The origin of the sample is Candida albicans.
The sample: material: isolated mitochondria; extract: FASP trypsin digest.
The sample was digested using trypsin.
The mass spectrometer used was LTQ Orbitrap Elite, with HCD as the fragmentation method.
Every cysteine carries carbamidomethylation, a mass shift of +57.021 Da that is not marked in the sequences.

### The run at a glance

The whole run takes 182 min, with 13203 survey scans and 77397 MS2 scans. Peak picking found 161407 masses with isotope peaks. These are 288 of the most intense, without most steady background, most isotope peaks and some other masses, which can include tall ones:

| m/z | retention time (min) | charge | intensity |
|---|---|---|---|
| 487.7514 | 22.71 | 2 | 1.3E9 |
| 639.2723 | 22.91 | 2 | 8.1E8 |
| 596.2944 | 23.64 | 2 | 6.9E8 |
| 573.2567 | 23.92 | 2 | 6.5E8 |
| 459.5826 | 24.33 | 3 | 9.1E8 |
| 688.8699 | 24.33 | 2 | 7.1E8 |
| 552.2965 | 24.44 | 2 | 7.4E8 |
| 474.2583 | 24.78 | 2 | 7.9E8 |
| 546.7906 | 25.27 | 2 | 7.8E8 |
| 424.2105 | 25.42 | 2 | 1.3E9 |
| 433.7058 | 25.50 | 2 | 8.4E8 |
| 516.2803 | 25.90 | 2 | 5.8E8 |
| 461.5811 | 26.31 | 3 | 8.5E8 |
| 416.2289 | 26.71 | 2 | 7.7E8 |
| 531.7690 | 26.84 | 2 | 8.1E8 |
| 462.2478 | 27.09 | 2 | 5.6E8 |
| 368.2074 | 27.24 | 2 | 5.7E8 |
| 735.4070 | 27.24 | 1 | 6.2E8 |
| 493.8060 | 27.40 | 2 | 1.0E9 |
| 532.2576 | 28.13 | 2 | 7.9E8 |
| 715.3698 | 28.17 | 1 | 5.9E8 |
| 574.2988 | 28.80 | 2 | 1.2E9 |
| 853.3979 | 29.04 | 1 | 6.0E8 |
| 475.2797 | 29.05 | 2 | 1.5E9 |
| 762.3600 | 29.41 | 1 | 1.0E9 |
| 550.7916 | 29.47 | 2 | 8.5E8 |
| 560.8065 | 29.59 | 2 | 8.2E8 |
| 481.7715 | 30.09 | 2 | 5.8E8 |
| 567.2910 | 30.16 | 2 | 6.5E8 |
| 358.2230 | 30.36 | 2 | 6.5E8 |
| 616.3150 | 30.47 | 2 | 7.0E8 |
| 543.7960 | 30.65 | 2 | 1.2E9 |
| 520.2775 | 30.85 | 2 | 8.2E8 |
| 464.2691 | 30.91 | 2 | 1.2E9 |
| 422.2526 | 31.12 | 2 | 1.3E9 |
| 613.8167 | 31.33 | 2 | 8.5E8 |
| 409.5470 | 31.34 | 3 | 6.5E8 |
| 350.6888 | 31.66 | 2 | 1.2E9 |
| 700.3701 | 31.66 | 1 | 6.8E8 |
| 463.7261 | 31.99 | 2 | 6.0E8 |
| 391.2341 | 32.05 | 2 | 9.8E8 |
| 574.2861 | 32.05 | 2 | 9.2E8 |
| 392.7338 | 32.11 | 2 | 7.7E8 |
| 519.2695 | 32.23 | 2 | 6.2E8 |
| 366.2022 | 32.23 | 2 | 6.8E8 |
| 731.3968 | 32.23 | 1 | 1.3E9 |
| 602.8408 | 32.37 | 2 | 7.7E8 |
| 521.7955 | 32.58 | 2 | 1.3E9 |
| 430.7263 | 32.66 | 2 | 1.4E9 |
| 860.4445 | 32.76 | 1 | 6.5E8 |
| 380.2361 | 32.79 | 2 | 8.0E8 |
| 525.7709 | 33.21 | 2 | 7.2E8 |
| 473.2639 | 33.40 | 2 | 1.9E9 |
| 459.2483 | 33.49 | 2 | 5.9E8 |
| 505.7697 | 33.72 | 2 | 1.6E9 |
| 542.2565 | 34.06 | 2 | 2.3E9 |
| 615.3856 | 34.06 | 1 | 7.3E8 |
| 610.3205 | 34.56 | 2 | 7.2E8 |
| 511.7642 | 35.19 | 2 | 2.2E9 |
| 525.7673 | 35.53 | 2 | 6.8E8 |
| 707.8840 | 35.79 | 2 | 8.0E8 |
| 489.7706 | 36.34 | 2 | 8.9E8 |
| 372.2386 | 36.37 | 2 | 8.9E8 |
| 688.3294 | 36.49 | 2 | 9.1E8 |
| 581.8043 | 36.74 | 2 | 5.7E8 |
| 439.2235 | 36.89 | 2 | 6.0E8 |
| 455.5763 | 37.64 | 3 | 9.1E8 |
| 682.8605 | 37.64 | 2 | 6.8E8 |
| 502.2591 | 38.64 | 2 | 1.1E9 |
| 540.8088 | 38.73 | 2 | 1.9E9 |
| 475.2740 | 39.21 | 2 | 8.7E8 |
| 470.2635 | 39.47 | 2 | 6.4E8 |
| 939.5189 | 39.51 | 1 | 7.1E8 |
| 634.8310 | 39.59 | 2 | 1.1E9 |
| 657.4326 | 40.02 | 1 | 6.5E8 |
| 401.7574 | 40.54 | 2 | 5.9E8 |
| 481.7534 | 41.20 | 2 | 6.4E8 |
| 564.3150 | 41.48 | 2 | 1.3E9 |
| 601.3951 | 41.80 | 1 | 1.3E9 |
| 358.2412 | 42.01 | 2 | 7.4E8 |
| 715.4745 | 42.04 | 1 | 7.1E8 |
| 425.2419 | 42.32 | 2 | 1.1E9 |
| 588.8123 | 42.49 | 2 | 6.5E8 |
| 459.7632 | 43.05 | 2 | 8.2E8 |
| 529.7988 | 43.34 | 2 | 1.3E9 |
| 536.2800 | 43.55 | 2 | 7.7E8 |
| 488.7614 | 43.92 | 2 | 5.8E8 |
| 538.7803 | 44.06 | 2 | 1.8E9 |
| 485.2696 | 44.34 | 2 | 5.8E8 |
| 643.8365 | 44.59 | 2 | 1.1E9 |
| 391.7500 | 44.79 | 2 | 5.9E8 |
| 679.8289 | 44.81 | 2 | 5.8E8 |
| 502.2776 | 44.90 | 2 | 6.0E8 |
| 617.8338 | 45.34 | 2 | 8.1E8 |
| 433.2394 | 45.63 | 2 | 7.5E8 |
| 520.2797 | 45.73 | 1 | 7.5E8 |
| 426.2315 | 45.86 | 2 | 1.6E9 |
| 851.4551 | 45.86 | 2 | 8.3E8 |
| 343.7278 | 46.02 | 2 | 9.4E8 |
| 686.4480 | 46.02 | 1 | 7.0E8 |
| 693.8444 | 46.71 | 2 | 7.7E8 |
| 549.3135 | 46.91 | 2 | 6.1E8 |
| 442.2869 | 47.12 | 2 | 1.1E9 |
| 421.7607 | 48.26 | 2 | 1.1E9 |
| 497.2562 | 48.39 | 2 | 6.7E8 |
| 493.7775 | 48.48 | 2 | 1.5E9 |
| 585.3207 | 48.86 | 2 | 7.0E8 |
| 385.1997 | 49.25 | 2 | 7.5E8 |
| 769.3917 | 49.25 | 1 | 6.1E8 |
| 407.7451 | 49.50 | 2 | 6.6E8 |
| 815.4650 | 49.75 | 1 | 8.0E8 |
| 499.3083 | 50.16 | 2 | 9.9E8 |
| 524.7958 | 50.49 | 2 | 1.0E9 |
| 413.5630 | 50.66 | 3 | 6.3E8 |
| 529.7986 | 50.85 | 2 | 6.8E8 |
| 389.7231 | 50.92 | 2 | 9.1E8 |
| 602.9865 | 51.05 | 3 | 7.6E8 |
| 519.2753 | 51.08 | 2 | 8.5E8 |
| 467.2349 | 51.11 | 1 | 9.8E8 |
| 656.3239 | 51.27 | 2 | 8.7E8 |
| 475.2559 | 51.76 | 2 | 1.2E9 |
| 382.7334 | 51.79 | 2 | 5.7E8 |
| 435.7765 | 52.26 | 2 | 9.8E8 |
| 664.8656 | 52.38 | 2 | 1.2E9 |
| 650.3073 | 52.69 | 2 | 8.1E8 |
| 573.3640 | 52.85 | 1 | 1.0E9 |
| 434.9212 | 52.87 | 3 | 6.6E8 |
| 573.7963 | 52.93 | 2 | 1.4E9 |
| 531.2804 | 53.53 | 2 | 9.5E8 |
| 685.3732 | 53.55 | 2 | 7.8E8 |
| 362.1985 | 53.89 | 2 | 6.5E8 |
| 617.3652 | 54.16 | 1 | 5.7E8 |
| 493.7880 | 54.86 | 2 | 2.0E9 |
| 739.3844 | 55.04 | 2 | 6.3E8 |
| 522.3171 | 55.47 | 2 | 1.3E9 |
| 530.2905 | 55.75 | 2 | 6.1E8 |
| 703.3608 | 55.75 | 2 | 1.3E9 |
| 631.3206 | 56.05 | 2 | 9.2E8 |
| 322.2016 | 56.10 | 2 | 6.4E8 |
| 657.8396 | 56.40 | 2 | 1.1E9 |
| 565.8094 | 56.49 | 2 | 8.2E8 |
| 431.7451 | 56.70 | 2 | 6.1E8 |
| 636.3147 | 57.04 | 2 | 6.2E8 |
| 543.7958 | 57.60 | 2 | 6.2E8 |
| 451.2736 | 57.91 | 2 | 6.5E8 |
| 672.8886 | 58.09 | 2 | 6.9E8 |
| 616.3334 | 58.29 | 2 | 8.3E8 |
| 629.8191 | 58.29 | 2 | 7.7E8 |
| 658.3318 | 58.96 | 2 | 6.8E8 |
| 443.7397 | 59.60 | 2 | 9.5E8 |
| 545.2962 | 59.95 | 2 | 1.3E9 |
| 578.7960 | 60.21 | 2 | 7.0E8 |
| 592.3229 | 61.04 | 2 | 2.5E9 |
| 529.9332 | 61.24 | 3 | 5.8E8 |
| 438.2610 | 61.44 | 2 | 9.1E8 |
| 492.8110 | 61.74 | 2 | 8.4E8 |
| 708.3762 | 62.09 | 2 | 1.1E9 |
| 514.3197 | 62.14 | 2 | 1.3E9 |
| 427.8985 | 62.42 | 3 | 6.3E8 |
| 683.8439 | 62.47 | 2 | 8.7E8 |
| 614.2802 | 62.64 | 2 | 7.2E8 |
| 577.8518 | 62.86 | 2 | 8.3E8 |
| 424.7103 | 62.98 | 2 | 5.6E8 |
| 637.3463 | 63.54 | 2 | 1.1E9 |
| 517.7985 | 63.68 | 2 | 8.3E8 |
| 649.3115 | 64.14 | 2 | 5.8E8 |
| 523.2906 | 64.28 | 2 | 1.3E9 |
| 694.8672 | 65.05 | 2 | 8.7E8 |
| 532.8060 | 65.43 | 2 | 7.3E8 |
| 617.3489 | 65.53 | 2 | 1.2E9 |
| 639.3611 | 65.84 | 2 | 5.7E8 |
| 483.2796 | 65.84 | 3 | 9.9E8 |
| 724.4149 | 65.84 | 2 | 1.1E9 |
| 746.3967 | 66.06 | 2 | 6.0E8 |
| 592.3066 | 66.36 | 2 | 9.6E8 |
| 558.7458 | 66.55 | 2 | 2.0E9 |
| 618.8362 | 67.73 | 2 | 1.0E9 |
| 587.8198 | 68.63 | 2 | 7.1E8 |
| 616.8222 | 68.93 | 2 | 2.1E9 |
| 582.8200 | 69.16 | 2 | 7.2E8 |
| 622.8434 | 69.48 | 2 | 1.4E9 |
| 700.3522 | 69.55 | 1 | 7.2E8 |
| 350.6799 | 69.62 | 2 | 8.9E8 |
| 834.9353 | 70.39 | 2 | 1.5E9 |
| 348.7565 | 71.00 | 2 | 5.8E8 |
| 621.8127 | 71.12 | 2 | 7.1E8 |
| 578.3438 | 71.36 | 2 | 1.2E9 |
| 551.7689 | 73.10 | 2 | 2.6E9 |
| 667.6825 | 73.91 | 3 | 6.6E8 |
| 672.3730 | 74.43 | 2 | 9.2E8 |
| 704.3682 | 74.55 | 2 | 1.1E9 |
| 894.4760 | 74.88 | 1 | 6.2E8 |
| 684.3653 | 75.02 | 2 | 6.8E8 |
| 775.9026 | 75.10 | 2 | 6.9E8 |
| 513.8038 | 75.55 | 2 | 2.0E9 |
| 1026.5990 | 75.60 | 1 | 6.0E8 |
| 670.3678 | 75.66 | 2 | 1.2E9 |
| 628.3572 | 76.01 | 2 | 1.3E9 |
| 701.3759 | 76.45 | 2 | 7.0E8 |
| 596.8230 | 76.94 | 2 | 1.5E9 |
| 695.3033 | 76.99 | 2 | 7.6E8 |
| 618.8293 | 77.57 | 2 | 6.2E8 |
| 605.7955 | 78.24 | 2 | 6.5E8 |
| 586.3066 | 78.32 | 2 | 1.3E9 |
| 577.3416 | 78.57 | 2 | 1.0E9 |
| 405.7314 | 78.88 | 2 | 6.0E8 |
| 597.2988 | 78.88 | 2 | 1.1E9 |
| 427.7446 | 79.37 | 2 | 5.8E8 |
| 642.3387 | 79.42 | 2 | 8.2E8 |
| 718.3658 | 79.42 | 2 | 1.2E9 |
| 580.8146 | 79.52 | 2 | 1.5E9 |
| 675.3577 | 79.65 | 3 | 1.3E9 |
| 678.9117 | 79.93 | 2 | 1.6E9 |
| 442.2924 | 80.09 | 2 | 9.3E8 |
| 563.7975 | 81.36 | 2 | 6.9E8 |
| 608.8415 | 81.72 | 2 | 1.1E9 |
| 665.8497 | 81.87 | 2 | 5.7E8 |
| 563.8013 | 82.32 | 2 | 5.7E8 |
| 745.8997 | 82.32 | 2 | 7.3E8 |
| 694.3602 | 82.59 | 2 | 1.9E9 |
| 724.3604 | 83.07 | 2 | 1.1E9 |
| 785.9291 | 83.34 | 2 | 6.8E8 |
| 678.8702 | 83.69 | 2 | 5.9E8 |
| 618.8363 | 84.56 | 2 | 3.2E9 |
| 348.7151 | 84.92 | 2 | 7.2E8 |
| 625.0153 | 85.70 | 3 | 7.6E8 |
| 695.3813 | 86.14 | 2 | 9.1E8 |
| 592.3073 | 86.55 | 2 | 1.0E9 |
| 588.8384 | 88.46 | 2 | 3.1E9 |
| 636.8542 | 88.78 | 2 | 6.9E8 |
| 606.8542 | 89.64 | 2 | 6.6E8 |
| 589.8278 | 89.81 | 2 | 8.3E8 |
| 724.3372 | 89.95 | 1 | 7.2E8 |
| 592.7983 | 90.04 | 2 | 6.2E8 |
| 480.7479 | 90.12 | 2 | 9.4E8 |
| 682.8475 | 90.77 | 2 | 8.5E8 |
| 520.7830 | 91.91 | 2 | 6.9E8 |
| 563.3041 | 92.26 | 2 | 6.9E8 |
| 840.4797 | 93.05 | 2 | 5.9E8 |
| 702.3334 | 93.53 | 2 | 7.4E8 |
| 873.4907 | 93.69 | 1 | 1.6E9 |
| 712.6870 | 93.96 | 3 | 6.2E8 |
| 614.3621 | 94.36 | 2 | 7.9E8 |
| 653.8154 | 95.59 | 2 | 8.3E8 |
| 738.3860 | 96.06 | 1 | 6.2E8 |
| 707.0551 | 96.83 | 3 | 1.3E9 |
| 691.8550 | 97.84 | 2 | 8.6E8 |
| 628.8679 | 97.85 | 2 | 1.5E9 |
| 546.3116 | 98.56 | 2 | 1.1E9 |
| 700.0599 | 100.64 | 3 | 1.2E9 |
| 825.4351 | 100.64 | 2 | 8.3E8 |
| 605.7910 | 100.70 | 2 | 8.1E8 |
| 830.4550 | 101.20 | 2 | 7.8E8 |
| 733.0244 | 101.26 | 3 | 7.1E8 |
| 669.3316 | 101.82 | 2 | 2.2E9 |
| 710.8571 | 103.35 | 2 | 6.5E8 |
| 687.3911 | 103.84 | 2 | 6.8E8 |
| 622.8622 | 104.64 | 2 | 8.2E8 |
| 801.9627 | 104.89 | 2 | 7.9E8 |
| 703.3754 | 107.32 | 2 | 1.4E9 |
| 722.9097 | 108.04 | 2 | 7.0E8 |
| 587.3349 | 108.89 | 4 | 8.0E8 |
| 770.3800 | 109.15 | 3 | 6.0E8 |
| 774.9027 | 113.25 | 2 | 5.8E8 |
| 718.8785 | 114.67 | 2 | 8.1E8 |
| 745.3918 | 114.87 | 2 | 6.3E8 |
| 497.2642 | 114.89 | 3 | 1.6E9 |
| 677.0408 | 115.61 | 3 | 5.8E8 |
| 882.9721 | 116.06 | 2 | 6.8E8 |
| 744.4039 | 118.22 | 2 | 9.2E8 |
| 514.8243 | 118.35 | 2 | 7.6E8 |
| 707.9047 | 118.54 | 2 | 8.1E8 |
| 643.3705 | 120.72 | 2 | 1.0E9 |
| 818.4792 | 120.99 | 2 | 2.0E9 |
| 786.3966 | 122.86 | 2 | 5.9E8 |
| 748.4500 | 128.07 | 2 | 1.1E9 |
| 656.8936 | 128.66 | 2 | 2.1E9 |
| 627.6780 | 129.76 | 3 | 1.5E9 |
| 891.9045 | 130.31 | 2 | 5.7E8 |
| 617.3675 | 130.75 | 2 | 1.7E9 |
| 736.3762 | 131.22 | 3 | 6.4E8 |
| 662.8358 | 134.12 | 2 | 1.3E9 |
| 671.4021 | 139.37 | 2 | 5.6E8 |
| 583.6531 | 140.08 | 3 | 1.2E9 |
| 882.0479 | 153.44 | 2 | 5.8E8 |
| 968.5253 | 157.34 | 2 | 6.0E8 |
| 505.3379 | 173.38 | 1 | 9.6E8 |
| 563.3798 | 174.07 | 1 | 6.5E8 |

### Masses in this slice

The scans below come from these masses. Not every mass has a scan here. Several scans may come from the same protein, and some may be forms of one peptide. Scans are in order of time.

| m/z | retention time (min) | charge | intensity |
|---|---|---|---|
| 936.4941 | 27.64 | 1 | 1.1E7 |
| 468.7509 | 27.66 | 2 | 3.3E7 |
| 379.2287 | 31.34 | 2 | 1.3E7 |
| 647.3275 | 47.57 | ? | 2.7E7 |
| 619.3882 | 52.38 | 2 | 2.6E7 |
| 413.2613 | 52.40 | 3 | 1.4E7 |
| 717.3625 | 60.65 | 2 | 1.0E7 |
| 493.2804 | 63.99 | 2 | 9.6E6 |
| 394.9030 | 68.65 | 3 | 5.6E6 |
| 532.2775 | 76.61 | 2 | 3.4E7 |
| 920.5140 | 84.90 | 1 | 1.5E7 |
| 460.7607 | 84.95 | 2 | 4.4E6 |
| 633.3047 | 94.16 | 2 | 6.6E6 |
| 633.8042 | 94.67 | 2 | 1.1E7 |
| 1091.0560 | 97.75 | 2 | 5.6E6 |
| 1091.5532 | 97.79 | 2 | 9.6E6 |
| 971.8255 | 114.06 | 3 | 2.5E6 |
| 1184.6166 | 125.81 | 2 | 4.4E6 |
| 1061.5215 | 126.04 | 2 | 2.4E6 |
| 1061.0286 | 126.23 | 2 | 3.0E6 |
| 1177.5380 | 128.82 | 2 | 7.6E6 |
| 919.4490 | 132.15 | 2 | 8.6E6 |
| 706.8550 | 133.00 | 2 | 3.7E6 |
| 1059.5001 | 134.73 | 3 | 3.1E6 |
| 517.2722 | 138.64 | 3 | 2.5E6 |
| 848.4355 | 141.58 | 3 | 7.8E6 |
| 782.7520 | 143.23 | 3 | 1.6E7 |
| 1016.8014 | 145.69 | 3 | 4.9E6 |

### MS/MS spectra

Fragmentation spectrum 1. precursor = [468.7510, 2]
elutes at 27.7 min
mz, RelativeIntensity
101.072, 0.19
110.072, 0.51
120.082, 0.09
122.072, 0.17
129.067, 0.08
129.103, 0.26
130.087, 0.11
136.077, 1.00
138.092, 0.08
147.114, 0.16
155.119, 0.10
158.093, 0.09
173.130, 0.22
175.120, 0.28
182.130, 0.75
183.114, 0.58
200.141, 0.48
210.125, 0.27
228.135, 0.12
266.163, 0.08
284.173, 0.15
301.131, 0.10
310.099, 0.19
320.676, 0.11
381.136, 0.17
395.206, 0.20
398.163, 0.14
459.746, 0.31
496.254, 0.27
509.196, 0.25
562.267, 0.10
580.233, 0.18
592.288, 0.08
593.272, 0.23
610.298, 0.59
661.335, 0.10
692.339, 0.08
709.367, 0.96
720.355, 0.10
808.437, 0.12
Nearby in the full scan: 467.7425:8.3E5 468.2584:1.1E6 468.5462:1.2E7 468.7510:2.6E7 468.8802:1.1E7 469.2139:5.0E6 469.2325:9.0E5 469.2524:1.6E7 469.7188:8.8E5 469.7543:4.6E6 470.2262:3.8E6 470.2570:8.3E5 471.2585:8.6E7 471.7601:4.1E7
Ranking: {"QVVNTGYR": "high"}
Source protein: mitochondrial processing peptidase (MAS1, A0A1D8PCY8)
Identified fragments:
  136.08 immonium Y
  709.37 y(6)
  610.30 y(5)
  200.14 a(2)
  459.75 precursor-H2O^2+
  175.12 y(1)
  496.25 y(4)
  210.13 b(2)-H2O
  593.27 y(5)-NH3
  395.21 y(3)
  101.07 a(1)
  228.14 b(2)
  808.44 y(7)
  158.09 y(1)-NH3
  692.34 y(6)-NH3
  592.29 y(5)-H2O

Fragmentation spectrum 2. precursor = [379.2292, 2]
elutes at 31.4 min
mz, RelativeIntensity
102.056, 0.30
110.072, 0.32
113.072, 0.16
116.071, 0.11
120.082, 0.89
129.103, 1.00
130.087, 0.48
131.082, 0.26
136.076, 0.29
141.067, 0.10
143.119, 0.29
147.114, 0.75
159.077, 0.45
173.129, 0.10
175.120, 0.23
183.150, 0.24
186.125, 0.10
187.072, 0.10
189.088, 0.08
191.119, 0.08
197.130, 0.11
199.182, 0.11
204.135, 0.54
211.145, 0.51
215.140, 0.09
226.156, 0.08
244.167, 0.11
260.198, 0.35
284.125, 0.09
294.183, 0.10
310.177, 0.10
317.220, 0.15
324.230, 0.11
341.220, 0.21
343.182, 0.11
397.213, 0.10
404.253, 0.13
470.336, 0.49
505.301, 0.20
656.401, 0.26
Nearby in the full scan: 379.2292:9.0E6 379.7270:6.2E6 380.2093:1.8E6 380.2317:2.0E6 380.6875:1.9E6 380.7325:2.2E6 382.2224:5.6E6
Ranking: {"TGEPLIK": "high"}
Source protein: Glyoxalase 3 (GLX3, Q5AF03)
Identified fragments:
  129.10 y(1)-H2O
  147.11 y(1)
  470.34 y(4)
  130.09 y(1)-NH3
  159.08 b(2)
  260.20 y(2)
  102.06 immonium E
  131.08 a(2)
  656.40 y(6)
  324.23 int(PLI)
  397.21 int(GEPL)
  141.07 b(2)-H2O
  284.13 int(GEP)

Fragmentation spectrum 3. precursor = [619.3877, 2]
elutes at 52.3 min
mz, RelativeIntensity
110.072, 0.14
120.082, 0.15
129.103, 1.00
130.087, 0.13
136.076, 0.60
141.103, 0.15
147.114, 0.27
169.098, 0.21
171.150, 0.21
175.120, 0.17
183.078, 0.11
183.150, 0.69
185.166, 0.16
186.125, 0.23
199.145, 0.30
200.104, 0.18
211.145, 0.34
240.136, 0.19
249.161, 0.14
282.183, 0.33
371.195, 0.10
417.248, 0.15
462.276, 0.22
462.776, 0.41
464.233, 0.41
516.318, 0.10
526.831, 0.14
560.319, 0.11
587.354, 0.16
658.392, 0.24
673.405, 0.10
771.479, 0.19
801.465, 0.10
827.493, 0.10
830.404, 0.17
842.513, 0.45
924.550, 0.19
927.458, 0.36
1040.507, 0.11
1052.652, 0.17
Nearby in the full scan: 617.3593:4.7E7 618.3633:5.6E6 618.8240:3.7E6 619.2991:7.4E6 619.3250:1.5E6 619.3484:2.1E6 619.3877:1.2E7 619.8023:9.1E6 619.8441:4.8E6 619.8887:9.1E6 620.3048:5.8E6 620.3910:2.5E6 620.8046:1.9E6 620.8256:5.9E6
Ranking: {"GKPIALAAVGNVK": "high"}
Source protein: mitochondrial processing peptidase (MAS1, A0A1D8PCY8)
Identified fragments:
  129.10 y(1)-H2O
  842.51 y(9)
  282.18 b(6)-NH3^2+
  147.11 y(1)
  658.39 y(7)
  186.13 b(2)
  169.10 b(2)-NH3
  771.48 y(8)
  1052.65 y(11)
  587.35 y(6)
  417.25 y(4)
  526.83 y(11)^2+
  130.09 y(1)-NH3
  516.32 y(5)

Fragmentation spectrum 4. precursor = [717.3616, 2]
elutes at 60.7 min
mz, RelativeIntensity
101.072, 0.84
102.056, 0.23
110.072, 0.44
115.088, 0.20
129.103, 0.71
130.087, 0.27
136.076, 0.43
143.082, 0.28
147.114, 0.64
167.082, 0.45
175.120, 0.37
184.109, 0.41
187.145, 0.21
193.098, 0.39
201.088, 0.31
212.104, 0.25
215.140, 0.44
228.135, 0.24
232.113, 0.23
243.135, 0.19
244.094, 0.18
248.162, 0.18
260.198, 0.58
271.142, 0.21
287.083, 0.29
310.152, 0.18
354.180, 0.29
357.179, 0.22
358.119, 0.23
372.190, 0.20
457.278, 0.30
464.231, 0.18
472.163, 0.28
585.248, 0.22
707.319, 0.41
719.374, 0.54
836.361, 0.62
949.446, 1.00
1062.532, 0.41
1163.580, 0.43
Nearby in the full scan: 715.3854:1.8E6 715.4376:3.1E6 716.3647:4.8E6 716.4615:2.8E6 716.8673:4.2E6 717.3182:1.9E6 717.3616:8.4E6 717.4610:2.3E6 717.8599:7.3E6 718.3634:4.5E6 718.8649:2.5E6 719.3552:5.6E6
Ranking: {"AAQTLLENESAMR": "high"}
Source protein: ribonuclease III (DCR1, A0A1D8PM62)
Identified fragments:
  949.45 y(8)
  101.07 immonium Q
  836.36 y(7)
  1163.58 y(10)
  707.32 y(6)
  1062.53 y(9)
  175.12 y(1)
  354.18 b(4)-H2O
  143.08 b(2)
  102.06 immonium E
  357.18 int(LEN)
  271.14 b(3)
  372.19 b(4)
  115.09 a(2)
  464.23 y(4)

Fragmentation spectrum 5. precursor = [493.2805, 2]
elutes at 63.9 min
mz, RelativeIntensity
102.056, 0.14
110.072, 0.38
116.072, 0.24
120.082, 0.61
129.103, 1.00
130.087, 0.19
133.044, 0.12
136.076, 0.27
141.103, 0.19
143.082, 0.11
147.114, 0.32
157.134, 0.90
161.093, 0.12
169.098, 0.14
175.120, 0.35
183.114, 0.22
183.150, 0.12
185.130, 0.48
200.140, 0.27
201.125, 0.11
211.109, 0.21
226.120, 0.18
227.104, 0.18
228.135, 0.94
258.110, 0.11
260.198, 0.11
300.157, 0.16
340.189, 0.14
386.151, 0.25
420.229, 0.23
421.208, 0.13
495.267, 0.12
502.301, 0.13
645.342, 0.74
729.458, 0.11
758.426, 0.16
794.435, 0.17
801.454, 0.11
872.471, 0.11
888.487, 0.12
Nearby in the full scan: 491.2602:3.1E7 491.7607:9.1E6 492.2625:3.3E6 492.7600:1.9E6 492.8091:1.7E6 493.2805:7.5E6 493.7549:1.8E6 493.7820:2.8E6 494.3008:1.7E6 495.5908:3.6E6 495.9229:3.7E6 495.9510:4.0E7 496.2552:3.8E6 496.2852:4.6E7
Ranking: {"INLPQCLK": "high"}
Source protein: SPX domain-containing inorganic phosphate transporter (PHO87, A0A1D8PDP9)
Identified fragments:
  129.10 y(1)-H2O
  228.14 b(2)
  645.34 y(5)
  147.11 y(1)
  200.14 a(2)
  386.15 int(PQC)
  420.23 y(3)
  211.11 b(2)-NH3
  130.09 y(1)-NH3
  758.43 y(6)
  133.04 immonium C(cam)
  872.47 y(7)
  260.20 y(2)

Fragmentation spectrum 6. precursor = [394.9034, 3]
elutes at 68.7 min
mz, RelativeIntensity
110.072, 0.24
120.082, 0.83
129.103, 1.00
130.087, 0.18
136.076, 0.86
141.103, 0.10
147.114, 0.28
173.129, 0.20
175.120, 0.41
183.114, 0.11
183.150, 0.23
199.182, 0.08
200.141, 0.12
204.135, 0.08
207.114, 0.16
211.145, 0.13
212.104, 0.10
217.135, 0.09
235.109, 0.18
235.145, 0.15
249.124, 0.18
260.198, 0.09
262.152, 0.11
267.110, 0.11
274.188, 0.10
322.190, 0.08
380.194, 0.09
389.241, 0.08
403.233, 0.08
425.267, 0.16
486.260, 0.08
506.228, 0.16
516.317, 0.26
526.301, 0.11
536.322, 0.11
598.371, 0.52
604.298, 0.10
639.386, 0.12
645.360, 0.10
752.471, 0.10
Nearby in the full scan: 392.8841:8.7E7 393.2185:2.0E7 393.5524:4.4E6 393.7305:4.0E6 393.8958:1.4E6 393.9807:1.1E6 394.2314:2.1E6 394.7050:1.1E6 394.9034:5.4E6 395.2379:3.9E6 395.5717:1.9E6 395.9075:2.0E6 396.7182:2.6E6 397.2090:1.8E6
Ranking: {"VYAPLIHELK": "high"}
Source protein: ribonuclease III (DCR1, A0A1D8PM62)
Identified fragments:
  129.10 y(1)-H2O
  136.08 immonium Y
  147.11 y(1)
  110.07 immonium H
  130.09 y(1)-NH3
  425.27 y(7)^2+
  235.15 a(2)
  639.39 y(5)
  526.30 y(4)
  752.47 y(6)
  380.19 int(IHE)
  260.20 y(2)
  389.24 y(3)

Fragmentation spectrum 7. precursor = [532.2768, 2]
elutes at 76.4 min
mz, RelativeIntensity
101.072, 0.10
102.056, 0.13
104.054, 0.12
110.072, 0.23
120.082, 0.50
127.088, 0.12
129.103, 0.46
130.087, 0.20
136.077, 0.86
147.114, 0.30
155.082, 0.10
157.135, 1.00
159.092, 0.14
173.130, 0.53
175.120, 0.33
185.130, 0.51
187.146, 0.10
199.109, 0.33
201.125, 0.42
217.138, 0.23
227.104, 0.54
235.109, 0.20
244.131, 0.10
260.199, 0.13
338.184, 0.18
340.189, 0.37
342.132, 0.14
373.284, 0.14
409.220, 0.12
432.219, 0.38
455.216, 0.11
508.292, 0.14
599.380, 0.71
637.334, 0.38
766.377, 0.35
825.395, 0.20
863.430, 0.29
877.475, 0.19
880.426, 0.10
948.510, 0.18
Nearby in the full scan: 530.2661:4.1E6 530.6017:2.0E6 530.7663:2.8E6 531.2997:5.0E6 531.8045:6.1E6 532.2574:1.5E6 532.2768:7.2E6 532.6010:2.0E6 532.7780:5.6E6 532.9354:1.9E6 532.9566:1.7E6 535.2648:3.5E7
Ranking: {"LSPEEVFSR": "high"}
Source protein: mitochondrial processing peptidase (MAS1, A0A1D8PCY8)
Identified fragments:
  173.13 a(2)
  120.08 immonium F
  201.13 b(2)
  637.33 y(5)
  432.22 y(7)^2+
  766.38 y(6)
  175.12 y(1)
  863.43 y(7)
  508.29 y(4)
  102.06 immonium E
  409.22 y(3)
  455.22 int(PEEV)
Likely interfering peptide: IAYDPELLK, 2+, precursor 531.30. Ions: y(1) 147.11, b(2) 185.13, y(2) 260.20, y(3) 373.28, y(5) 599.38, y(7) 877.48, y(8) 948.51

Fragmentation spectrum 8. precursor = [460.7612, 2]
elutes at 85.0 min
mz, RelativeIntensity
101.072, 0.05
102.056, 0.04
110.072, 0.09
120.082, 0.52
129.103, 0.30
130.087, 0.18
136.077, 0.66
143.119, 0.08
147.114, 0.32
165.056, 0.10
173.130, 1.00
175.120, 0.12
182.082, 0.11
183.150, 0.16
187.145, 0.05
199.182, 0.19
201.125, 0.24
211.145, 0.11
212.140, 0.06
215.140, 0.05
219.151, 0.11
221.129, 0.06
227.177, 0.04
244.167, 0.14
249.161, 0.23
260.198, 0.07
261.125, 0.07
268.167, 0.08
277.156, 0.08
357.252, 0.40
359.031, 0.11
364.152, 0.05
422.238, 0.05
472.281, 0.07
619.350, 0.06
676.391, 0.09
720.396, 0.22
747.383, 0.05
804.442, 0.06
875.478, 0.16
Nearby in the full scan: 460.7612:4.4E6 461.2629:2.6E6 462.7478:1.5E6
Ranking: {"SLTFDPLK": "high"}
Source protein: SPX domain-containing inorganic phosphate transporter (PHO87, A0A1D8PDP9)
Identified fragments:
  173.13 a(2)
  120.08 immonium F
  357.25 y(3)
  147.11 y(1)
  129.10 y(1)-H2O
  201.13 b(2)
  720.40 y(6)
  130.09 y(1)-NH3
  183.15 int(PL-CO)
  211.15 int(PL)
  260.20 y(2)
  472.28 y(4)
  619.35 y(5)
  364.15 int(TFD)
  187.15 int(LT-CO)
  215.14 int(LT)

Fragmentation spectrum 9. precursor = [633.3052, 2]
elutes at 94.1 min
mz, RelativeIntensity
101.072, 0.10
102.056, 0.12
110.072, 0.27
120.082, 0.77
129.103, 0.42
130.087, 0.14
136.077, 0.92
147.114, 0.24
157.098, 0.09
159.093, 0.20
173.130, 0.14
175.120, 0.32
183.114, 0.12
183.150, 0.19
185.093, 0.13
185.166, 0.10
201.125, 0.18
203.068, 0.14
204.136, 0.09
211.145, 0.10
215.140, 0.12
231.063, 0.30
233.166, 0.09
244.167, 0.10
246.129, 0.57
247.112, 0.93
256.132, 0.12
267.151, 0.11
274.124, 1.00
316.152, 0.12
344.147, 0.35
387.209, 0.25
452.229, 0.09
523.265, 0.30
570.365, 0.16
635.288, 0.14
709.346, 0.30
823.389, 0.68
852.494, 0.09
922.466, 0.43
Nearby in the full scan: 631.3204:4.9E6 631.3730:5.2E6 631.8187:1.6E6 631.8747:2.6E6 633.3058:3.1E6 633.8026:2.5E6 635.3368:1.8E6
Ranking: {"DDIVNWANYR": "high"}
Source protein: mitochondrial processing peptidase (MAS1, A0A1D8PCY8)
Identified fragments:
  136.08 immonium Y
  823.39 y(6)
  922.47 y(7)
  344.15 b(3)
  175.12 y(1)
  523.27 y(4)
  231.06 b(2)
  709.35 y(5)
  159.09 immonium W
  203.07 a(2)
  316.15 a(3)
  452.23 y(3)

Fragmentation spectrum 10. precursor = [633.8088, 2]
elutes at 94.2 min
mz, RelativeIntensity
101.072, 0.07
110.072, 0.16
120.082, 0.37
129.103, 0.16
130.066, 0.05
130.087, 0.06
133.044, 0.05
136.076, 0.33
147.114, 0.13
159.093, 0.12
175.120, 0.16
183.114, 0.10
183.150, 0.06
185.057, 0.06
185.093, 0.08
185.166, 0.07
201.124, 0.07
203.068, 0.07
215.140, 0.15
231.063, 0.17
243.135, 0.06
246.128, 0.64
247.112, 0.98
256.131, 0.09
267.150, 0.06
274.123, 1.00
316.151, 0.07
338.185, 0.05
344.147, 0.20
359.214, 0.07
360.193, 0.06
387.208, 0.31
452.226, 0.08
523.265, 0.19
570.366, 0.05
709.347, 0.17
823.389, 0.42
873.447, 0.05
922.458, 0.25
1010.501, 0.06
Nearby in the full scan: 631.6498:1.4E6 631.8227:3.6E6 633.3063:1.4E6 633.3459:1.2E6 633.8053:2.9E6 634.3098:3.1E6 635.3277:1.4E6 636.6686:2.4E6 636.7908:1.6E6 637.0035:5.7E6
Ranking: {"DDIVNWANYR selected as M+1": "fairly high"}
Source protein: mitochondrial processing peptidase (MAS1, A0A1D8PCY8)
Identified fragments:
  823.39 y(6)
  136.08 immonium Y
  922.46 y(7)
  344.15 b(3)
  523.27 y(4)
  709.35 y(5)
  231.06 b(2)
  175.12 y(1)
  159.09 immonium W
  452.23 y(3)
  203.07 a(2)
  316.15 a(3)
  338.19 y(2)

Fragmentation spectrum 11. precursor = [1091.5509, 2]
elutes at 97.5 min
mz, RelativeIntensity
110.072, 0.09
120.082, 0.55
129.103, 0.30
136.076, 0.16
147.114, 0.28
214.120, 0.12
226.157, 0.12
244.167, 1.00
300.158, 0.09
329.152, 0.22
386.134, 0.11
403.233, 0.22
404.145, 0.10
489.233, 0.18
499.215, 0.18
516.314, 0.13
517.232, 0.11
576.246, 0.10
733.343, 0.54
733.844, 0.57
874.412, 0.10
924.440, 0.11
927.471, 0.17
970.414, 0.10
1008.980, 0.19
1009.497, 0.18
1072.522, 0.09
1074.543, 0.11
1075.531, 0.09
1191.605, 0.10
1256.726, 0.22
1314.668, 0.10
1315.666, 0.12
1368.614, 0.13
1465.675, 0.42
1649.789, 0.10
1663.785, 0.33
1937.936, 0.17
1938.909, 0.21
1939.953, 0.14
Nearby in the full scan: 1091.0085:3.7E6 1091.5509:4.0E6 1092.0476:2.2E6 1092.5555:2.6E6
Ranking: {"GGVVSAVCHGPAIFENLNDPK selected as M+1": "medium"}
Source protein: Glyoxalase 3 (GLX3, Q5AF03), if the peptide is right
Identified fragments:
  244.17 y(2)
  120.08 immonium F
  129.10 y(1)-H2O
  147.11 y(1)
  1008.98 b(20)-H2O^2+
  1937.94 b(19)
  226.16 y(2)-H2O
  1315.67 y(12) isotope
  214.12 b(3)
  924.44 b(10)
  1314.67 y(12)
  110.07 immonium H
  1072.52 y(9)-NH3

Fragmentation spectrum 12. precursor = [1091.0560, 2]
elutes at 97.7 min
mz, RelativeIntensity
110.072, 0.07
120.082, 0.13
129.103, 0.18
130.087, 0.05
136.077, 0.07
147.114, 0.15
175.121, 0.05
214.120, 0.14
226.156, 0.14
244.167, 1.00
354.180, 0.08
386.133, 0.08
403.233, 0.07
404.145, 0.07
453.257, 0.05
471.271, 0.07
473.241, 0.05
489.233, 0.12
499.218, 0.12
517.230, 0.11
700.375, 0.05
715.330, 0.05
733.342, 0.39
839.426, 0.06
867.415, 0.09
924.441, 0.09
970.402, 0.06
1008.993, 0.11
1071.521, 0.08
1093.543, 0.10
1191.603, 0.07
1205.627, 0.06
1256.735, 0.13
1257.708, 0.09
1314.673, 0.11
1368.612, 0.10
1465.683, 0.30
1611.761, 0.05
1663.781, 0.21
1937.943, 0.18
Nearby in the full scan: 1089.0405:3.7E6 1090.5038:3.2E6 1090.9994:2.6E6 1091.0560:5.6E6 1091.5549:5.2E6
Ranking: {"GGVVSAVCHGPAIFENLNDPK": "fairly high"}
Source protein: Glyoxalase 3 (GLX3, Q5AF03)
Identified fragments:
  244.17 y(2)
  1937.94 b(19)
  129.10 y(1)-H2O
  147.11 y(1)
  226.16 y(2)-H2O
  214.12 b(3)
  120.08 immonium F
  1008.99 b(20)-H2O^2+
  1314.67 y(12)
  924.44 b(10)
  867.42 b(9)
  110.07 immonium H
  1205.63 b(13)
  839.43 a(9)
  473.24 y(4)
  1611.76 y(14)
  130.09 y(1)-NH3
  453.26 b(6)-H2O
  700.38 y(6)

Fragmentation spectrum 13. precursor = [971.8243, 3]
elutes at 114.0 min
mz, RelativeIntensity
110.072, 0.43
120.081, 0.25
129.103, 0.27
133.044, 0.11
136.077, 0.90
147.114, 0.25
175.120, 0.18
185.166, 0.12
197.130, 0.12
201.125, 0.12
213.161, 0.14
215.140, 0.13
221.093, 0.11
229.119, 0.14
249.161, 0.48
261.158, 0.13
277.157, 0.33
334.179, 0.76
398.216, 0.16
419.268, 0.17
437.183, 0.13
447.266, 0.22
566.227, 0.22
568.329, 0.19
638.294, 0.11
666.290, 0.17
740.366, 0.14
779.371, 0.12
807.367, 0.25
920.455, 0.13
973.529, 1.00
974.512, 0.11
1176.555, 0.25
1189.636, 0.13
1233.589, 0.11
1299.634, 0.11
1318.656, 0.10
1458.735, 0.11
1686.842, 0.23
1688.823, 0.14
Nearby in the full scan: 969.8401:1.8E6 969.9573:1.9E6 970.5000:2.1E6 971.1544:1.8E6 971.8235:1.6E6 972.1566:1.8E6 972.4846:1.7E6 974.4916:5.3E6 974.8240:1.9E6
Ranking: {"LYGLIGQDDLHPVYNTLQMGDGIHNK selected as M+2": "fairly high"}
Source protein: ribonuclease III (DCR1, A0A1D8PM62)
Identified fragments:
  136.08 immonium Y
  334.18 b(3)
  249.16 a(2)
  110.07 immonium H
  277.16 b(2)
  129.10 y(1)-H2O
  1176.56 y(21)^2+
  147.11 y(1)
  1686.84 y(15)
  447.27 b(4)
  568.33 y(5)
  419.27 a(4)
  398.22 y(3)
  740.37 y(7)
  229.12 int(DL)
  215.14 int(TL)
  261.16 y(2)
  197.13 int(PV)
  201.13 int(DL-CO)
  221.09 int(YG)

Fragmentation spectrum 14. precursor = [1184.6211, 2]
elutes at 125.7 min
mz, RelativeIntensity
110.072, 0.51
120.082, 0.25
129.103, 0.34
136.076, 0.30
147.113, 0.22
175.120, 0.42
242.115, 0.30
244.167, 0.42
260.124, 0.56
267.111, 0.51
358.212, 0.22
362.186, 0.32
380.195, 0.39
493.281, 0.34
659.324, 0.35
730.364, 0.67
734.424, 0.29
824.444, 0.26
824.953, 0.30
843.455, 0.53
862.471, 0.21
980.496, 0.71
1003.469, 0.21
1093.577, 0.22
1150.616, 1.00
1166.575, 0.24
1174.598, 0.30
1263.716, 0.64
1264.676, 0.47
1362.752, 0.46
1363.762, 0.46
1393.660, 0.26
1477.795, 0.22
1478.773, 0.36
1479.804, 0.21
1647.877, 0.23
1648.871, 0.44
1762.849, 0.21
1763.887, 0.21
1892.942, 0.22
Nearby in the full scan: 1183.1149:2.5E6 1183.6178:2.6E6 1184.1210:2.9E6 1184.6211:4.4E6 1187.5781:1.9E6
Ranking: {"HELILQQILNSNDESYINPK": "high"}
Source protein: SPX domain-containing inorganic phosphate transporter (PHO87, A0A1D8PDP9)
Identified fragments:
  110.07 immonium H
  267.11 b(2)
  244.17 y(2)
  380.20 b(3)
  493.28 b(4)
  129.10 y(1)-H2O
  362.19 b(3)-H2O
  136.08 immonium Y
  734.42 b(6)
  1393.66 y(12)
  147.11 y(1)
  358.21 y(3)
  862.47 b(7)
  1762.85 y(15)
Likely interfering peptide: TGTLTEDGLDVLGLHLANNAQGR, 2+, precursor 1183.12. Ions: y(1) 175.12, b(3) 260.12, y(6) 659.32, y(7) 730.36, b(10) 1003.47, y(11) 1150.62, y(14) 1477.80

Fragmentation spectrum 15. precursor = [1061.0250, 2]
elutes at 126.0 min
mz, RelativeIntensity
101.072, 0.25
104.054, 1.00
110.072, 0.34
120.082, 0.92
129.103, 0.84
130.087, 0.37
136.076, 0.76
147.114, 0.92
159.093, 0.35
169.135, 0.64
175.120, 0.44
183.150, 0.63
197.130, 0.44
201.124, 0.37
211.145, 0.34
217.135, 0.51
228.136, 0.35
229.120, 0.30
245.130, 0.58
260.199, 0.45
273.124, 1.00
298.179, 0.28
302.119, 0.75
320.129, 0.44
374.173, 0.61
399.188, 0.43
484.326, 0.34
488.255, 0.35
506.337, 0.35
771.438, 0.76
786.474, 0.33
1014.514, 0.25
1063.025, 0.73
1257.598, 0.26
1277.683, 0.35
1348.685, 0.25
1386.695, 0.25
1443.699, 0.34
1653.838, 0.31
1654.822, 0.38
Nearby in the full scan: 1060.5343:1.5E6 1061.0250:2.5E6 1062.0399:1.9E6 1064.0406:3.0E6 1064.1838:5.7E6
Ranking: {"TSMFPISVNENEPLDIDAK selected as M+1": "fairly high"}
Source protein: ribonuclease III (DCR1, A0A1D8PM62)
Identified fragments:
  104.05 immonium M
  147.11 y(1)
  120.08 immonium F
  129.10 y(1)-H2O
  302.12 b(3)-H2O
  320.13 b(3)
  130.09 y(1)-NH3
  201.12 y(2)-NH3
  1443.70 y(13)
  1653.84 y(15)
  298.18 int(PIS)
  1257.60 y(11)
  1014.51 y(9)

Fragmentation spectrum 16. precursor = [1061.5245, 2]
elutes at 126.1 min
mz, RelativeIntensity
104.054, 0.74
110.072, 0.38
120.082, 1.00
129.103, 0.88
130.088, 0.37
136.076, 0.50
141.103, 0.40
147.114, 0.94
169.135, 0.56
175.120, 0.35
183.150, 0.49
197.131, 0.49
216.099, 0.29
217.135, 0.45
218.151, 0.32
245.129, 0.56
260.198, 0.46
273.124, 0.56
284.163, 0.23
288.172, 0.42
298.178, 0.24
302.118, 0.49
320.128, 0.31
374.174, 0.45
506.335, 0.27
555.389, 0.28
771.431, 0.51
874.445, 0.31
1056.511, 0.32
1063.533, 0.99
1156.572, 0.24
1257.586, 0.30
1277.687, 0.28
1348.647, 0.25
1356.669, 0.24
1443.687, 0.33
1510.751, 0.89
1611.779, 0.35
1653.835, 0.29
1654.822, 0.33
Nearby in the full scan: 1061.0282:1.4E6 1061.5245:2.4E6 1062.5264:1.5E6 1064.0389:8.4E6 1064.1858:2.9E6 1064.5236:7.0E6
Ranking: {"TSMFPISVNENEPLDIDAK selected as M+2": "fairly high"}
Source protein: ribonuclease III (DCR1, A0A1D8PM62)
Identified fragments:
  120.08 immonium F
  147.11 y(1)
  129.10 y(1)-H2O
  104.05 immonium M
  771.43 y(7)
  302.12 b(3)-H2O
  130.09 y(1)-NH3
  1443.69 y(13)
  218.15 y(2)
  320.13 b(3)
  1257.59 y(11)
  1653.84 y(15)
  298.18 int(PIS)
  1356.67 y(12)

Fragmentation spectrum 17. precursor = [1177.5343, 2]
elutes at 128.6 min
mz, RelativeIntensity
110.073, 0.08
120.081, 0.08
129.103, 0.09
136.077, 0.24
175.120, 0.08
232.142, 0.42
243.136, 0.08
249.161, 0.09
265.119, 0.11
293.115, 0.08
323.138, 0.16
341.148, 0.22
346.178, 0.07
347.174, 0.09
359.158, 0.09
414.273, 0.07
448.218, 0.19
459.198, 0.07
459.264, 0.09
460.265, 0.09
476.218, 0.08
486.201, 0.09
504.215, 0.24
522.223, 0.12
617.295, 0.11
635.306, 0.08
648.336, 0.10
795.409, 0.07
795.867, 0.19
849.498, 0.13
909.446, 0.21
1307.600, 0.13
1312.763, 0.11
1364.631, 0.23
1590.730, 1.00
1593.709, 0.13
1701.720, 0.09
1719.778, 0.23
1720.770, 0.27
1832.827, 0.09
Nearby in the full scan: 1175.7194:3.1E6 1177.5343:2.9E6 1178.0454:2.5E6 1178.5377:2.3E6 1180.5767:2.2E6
Ranking: {"EGATYIEPEGPWDNFTVTDGR": "high"}
Source protein: Glyoxalase 3 (GLX3, Q5AF03)
Identified fragments:
  1590.73 y(14)
  232.14 y(2)
  1720.77 y(15) isotope
  504.22 b(5)-H2O
  136.08 immonium Y
  1719.78 y(15)
  1364.63 y(12)
  341.15 b(4)-H2O
  909.45 y(8)
  448.22 y(4)
  795.87 y(14)^2+
  1307.60 y(11)
  522.22 b(5)
  617.30 b(6)-H2O
  265.12 int(TY)
  648.34 y(6)
  359.16 b(4)
  347.17 y(3)
  175.12 y(1)
  243.14 int(IE)
  120.08 immonium F
  635.31 b(6)
  795.41 y(7)

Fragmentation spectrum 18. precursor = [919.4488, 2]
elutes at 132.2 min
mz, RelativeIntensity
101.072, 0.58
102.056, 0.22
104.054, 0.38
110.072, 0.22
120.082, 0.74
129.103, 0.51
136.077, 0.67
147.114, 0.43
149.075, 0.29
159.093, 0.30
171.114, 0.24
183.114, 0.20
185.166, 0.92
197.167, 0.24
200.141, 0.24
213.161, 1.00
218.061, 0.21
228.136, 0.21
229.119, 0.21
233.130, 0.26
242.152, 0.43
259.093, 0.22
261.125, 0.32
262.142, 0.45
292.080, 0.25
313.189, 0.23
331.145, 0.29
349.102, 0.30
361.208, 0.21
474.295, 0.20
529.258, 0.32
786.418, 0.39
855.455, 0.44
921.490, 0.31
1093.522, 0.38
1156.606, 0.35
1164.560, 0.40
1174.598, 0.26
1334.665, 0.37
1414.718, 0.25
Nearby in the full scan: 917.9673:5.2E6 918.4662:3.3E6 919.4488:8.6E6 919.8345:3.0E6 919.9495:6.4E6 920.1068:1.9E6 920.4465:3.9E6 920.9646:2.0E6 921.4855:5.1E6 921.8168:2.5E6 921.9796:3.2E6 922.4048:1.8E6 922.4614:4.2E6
Ranking: {"LVMCGLANNFDELVDK": "high"}
Source protein: Cytochrome c lysine N-methyltransferase (CTM1, A0A1D8PU71)
Identified fragments:
  213.16 b(2)
  185.17 a(2)
  120.08 immonium F
  129.10 y(1)-H2O
  262.14 y(2)
  147.11 y(1)
  242.15 int(GLA)
  1164.56 y(10)
  104.05 immonium M
  1093.52 y(9)
  1334.67 y(12)
  349.10 int(MCG)
  331.15 int(CGL)
  102.06 immonium E
  361.21 y(3)
  474.30 y(4)

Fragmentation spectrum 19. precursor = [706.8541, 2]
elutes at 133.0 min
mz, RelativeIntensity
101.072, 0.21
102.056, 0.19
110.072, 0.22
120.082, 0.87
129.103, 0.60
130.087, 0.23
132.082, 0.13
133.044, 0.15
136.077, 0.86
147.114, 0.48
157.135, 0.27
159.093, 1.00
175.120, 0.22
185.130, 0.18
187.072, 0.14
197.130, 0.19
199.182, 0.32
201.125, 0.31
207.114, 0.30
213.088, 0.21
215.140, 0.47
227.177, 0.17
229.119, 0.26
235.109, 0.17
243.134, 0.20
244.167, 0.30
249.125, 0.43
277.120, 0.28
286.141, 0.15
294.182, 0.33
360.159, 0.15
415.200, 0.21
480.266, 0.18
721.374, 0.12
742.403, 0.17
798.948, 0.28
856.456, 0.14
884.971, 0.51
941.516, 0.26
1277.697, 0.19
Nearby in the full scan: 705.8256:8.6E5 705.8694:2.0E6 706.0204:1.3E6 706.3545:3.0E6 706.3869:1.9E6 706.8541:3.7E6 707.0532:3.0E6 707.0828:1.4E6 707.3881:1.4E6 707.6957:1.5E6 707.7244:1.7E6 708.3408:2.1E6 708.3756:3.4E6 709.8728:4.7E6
Ranking: unknown

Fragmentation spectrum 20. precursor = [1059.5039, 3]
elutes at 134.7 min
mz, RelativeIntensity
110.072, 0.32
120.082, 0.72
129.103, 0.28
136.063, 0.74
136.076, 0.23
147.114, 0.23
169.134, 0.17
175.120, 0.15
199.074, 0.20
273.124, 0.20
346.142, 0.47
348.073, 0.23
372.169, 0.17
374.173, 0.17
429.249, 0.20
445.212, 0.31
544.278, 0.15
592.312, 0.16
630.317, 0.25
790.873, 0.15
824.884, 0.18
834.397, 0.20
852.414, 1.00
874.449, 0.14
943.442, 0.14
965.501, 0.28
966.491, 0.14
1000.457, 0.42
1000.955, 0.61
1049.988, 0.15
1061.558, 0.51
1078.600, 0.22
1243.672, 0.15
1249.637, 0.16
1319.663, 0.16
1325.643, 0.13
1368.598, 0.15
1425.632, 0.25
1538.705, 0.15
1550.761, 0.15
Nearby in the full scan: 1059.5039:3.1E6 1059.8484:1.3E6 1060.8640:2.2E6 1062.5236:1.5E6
Ranking: {"KASDLDPNDYDIFFGSAGHGTLFDYPNAK selected as M+1": "low"}
Source protein: Glyoxalase 3 (GLX3, Q5AF03), if the peptide is right
Identified fragments:
  120.08 immonium F
  110.07 immonium H
  129.10 y(1)-H2O
  630.32 b(6)
  147.11 y(1)
  136.08 immonium Y
  429.25 y(4)
  592.31 y(5)
  1319.66 y(12)

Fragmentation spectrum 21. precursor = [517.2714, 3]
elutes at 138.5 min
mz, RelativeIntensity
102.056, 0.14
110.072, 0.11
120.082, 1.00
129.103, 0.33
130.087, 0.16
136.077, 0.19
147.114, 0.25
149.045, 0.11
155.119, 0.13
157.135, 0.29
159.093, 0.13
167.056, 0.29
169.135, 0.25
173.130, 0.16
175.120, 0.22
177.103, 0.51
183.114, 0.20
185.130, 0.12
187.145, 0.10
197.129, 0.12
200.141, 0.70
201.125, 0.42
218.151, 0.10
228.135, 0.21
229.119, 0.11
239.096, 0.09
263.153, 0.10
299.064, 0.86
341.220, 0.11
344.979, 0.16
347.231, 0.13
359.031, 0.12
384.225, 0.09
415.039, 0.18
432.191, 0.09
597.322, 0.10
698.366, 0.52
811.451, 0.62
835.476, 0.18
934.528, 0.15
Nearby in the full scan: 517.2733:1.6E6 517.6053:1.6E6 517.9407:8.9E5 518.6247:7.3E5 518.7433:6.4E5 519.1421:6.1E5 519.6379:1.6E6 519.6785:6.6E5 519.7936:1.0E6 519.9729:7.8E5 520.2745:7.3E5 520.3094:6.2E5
Ranking: {"GFDLEDVKEWLAK": "low"}
Source protein: ribonuclease III (DCR1, A0A1D8PM62), if the peptide is right
Identified fragments:
  120.08 immonium F
  200.14 y(2)-H2O
  177.10 a(2)
  201.13 y(2)-NH3
  129.10 y(1)-H2O
  147.11 y(1)
  130.09 y(1)-NH3
  102.06 immonium E
  159.09 immonium W
  218.15 y(2)

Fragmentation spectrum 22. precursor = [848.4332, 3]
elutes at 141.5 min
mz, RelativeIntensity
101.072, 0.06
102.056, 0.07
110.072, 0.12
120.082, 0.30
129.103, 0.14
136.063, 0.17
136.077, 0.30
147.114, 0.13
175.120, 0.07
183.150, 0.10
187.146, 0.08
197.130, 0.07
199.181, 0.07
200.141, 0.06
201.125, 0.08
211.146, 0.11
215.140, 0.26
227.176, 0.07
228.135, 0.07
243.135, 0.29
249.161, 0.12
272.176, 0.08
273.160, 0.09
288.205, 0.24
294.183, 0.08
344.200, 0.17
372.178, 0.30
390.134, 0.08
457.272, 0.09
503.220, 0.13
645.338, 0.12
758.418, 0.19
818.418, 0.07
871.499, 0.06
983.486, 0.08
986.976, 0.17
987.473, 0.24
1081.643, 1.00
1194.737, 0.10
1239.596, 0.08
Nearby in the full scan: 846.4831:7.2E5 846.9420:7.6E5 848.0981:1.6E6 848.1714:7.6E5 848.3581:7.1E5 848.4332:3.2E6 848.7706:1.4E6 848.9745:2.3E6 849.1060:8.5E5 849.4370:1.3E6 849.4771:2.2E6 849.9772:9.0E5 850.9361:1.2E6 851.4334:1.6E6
Ranking: {"IYNNLIHDLQNQNINIDDVFK": "low"}
Source protein: SPX domain-containing inorganic phosphate transporter (PHO87, A0A1D8PDP9), if the peptide is right
Identified fragments:
  136.08 immonium Y
  120.08 immonium F
  129.10 y(1)-H2O
  147.11 y(1)
  249.16 a(2)
  110.07 immonium H
  983.49 b(8)
  294.18 y(2)
  197.13 y(3)^2+
  101.07 immonium Q

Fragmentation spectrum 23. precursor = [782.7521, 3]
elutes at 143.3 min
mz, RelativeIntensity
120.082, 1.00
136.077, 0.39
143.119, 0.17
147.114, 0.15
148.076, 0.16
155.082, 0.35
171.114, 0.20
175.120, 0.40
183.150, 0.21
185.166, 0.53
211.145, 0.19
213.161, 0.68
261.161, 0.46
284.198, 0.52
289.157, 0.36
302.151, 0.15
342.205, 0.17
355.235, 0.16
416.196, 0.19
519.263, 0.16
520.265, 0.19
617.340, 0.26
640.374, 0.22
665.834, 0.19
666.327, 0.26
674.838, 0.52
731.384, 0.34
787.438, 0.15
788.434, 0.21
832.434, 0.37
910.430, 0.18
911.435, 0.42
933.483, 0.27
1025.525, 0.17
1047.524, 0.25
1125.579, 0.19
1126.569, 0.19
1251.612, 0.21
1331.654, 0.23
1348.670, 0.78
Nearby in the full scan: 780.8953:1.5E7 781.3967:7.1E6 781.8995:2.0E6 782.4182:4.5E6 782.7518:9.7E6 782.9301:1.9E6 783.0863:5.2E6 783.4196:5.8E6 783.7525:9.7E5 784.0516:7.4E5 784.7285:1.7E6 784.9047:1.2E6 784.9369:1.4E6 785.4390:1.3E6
Ranking: no confident match
Some peaks fit a peptide that may have been co-isolated: VLAVAADFPIPGFNTTNTNNLR, 3+, precursor 782.42. Ions: y(1) 175.12, b(2) 213.16, b(3) 284.20, y(5) 617.34, y(6) 731.38, b(8) 787.44, y(9) 1047.52, y(11) 1251.61

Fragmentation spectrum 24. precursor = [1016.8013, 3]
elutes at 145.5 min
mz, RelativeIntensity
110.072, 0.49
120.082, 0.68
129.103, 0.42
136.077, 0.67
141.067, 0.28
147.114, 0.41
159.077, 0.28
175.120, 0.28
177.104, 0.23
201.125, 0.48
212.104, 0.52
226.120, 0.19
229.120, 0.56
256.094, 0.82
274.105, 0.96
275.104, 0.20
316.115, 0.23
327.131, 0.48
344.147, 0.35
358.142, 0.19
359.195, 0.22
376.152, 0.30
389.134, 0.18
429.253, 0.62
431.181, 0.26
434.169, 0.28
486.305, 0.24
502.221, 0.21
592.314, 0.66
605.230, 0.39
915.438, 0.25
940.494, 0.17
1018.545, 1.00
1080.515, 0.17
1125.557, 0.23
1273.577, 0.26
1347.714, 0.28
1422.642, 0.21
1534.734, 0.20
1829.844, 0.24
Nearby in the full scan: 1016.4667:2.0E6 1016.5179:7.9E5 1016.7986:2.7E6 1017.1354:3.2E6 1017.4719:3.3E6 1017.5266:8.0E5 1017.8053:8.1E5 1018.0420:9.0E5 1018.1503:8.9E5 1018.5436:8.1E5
Ranking: {"ASDLDPNDYDIFFGSAGHGTLFDYPNAK selected as M+1": "fairly high"}
Source protein: Glyoxalase 3 (GLX3, Q5AF03)
Identified fragments:
  274.11 b(3)
  256.09 b(3)-H2O
  120.08 immonium F
  136.08 immonium Y
  592.31 y(5)
  429.25 y(4)
  229.12 int(DL)
  212.10 int(PN)
  110.07 immonium H
  201.13 y(2)-NH3
  327.13 int(DPN)
  129.10 y(1)-H2O
  147.11 y(1)
  344.15 int(DLD)
  376.15 int(DYP)
  159.08 b(2)
  141.07 b(2)-H2O
  1273.58 y(23)^2+
  431.18 int(SDLD)
  1125.56 y(10)
  502.22 b(5)
  1534.73 y(15)

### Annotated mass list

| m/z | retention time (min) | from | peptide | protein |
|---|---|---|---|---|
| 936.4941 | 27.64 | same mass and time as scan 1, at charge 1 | QVVNTGYR | MAS1 |
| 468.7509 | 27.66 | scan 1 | QVVNTGYR | MAS1 |
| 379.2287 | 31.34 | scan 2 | TGEPLIK | GLX3 |
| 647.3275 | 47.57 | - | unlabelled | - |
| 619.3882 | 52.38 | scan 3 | GKPIALAAVGNVK | MAS1 |
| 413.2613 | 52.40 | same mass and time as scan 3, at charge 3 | GKPIALAAVGNVK | MAS1 |
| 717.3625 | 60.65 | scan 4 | AAQTLLENESAMR | DCR1 |
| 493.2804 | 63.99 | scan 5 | INLPQCLK | PHO87 |
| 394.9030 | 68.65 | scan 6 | VYAPLIHELK | DCR1 |
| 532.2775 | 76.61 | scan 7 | LSPEEVFSR | MAS1 |
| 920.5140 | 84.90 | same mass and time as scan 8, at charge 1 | SLTFDPLK | PHO87 |
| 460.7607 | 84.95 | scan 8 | SLTFDPLK | PHO87 |
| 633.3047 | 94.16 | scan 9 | DDIVNWANYR | MAS1 |
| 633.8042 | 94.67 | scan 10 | DDIVNWANYR selected as M+1 | MAS1 |
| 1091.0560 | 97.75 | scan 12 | GGVVSAVCHGPAIFENLNDPK | GLX3 |
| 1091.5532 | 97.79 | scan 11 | GGVVSAVCHGPAIFENLNDPK selected as M+1 (uncertain) | GLX3, if the peptide is right |
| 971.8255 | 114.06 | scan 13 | LYGLIGQDDLHPVYNTLQMGDGIHNK selected as M+2 | DCR1 |
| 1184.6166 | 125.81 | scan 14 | HELILQQILNSNDESYINPK | PHO87 |
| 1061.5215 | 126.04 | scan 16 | TSMFPISVNENEPLDIDAK selected as M+2 | DCR1 |
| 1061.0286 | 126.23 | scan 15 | TSMFPISVNENEPLDIDAK selected as M+1 | DCR1 |
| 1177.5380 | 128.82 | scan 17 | EGATYIEPEGPWDNFTVTDGR | GLX3 |
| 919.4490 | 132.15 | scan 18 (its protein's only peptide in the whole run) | LVMCGLANNFDELVDK | CTM1 (rests on one peptide) |
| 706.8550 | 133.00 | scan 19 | unlabelled | - |
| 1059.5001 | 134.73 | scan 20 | KASDLDPNDYDIFFGSAGHGTLFDYPNAK selected as M+1 (uncertain) | GLX3, if the peptide is right |
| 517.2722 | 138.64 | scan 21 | GFDLEDVKEWLAK (uncertain) | DCR1, if the peptide is right |
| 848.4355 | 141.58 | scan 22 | IYNNLIHDLQNQNINIDDVFK (uncertain) | PHO87, if the peptide is right |
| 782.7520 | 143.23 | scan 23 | unlabelled | - |
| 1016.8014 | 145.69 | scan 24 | ASDLDPNDYDIFFGSAGHGTLFDYPNAK selected as M+1 | GLX3 |

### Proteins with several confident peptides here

- Scans 1, 3, 7, 9 and 10: 4 peptides of mitochondrial processing peptidase (MAS1, A0A1D8PCY8). These scans cover residues 406-422, 429-438 and 441-453 of its 467 residues.
- Scans 2, 12, 17 and 24: 4 peptides of Glyoxalase 3 (GLX3, Q5AF03). These scans cover residues 89-116, 129-156 and 192-212 of its 236 residues. Scans 11 and 20 may belong here too.
- Scans 4, 6, 13, 15 and 16: 4 peptides of ribonuclease III (DCR1, A0A1D8PM62). These scans cover residues 377-386, 402-427, 515-533 and 586-598 of its 611 residues. Scan 21 may belong here too.
- Scans 5, 8 and 14: 3 peptides of SPX domain-containing inorganic phosphate transporter (PHO87, A0A1D8PDP9). These scans cover residues 178-205 and 520-527 of its 1006 residues. Scan 22 may belong here too.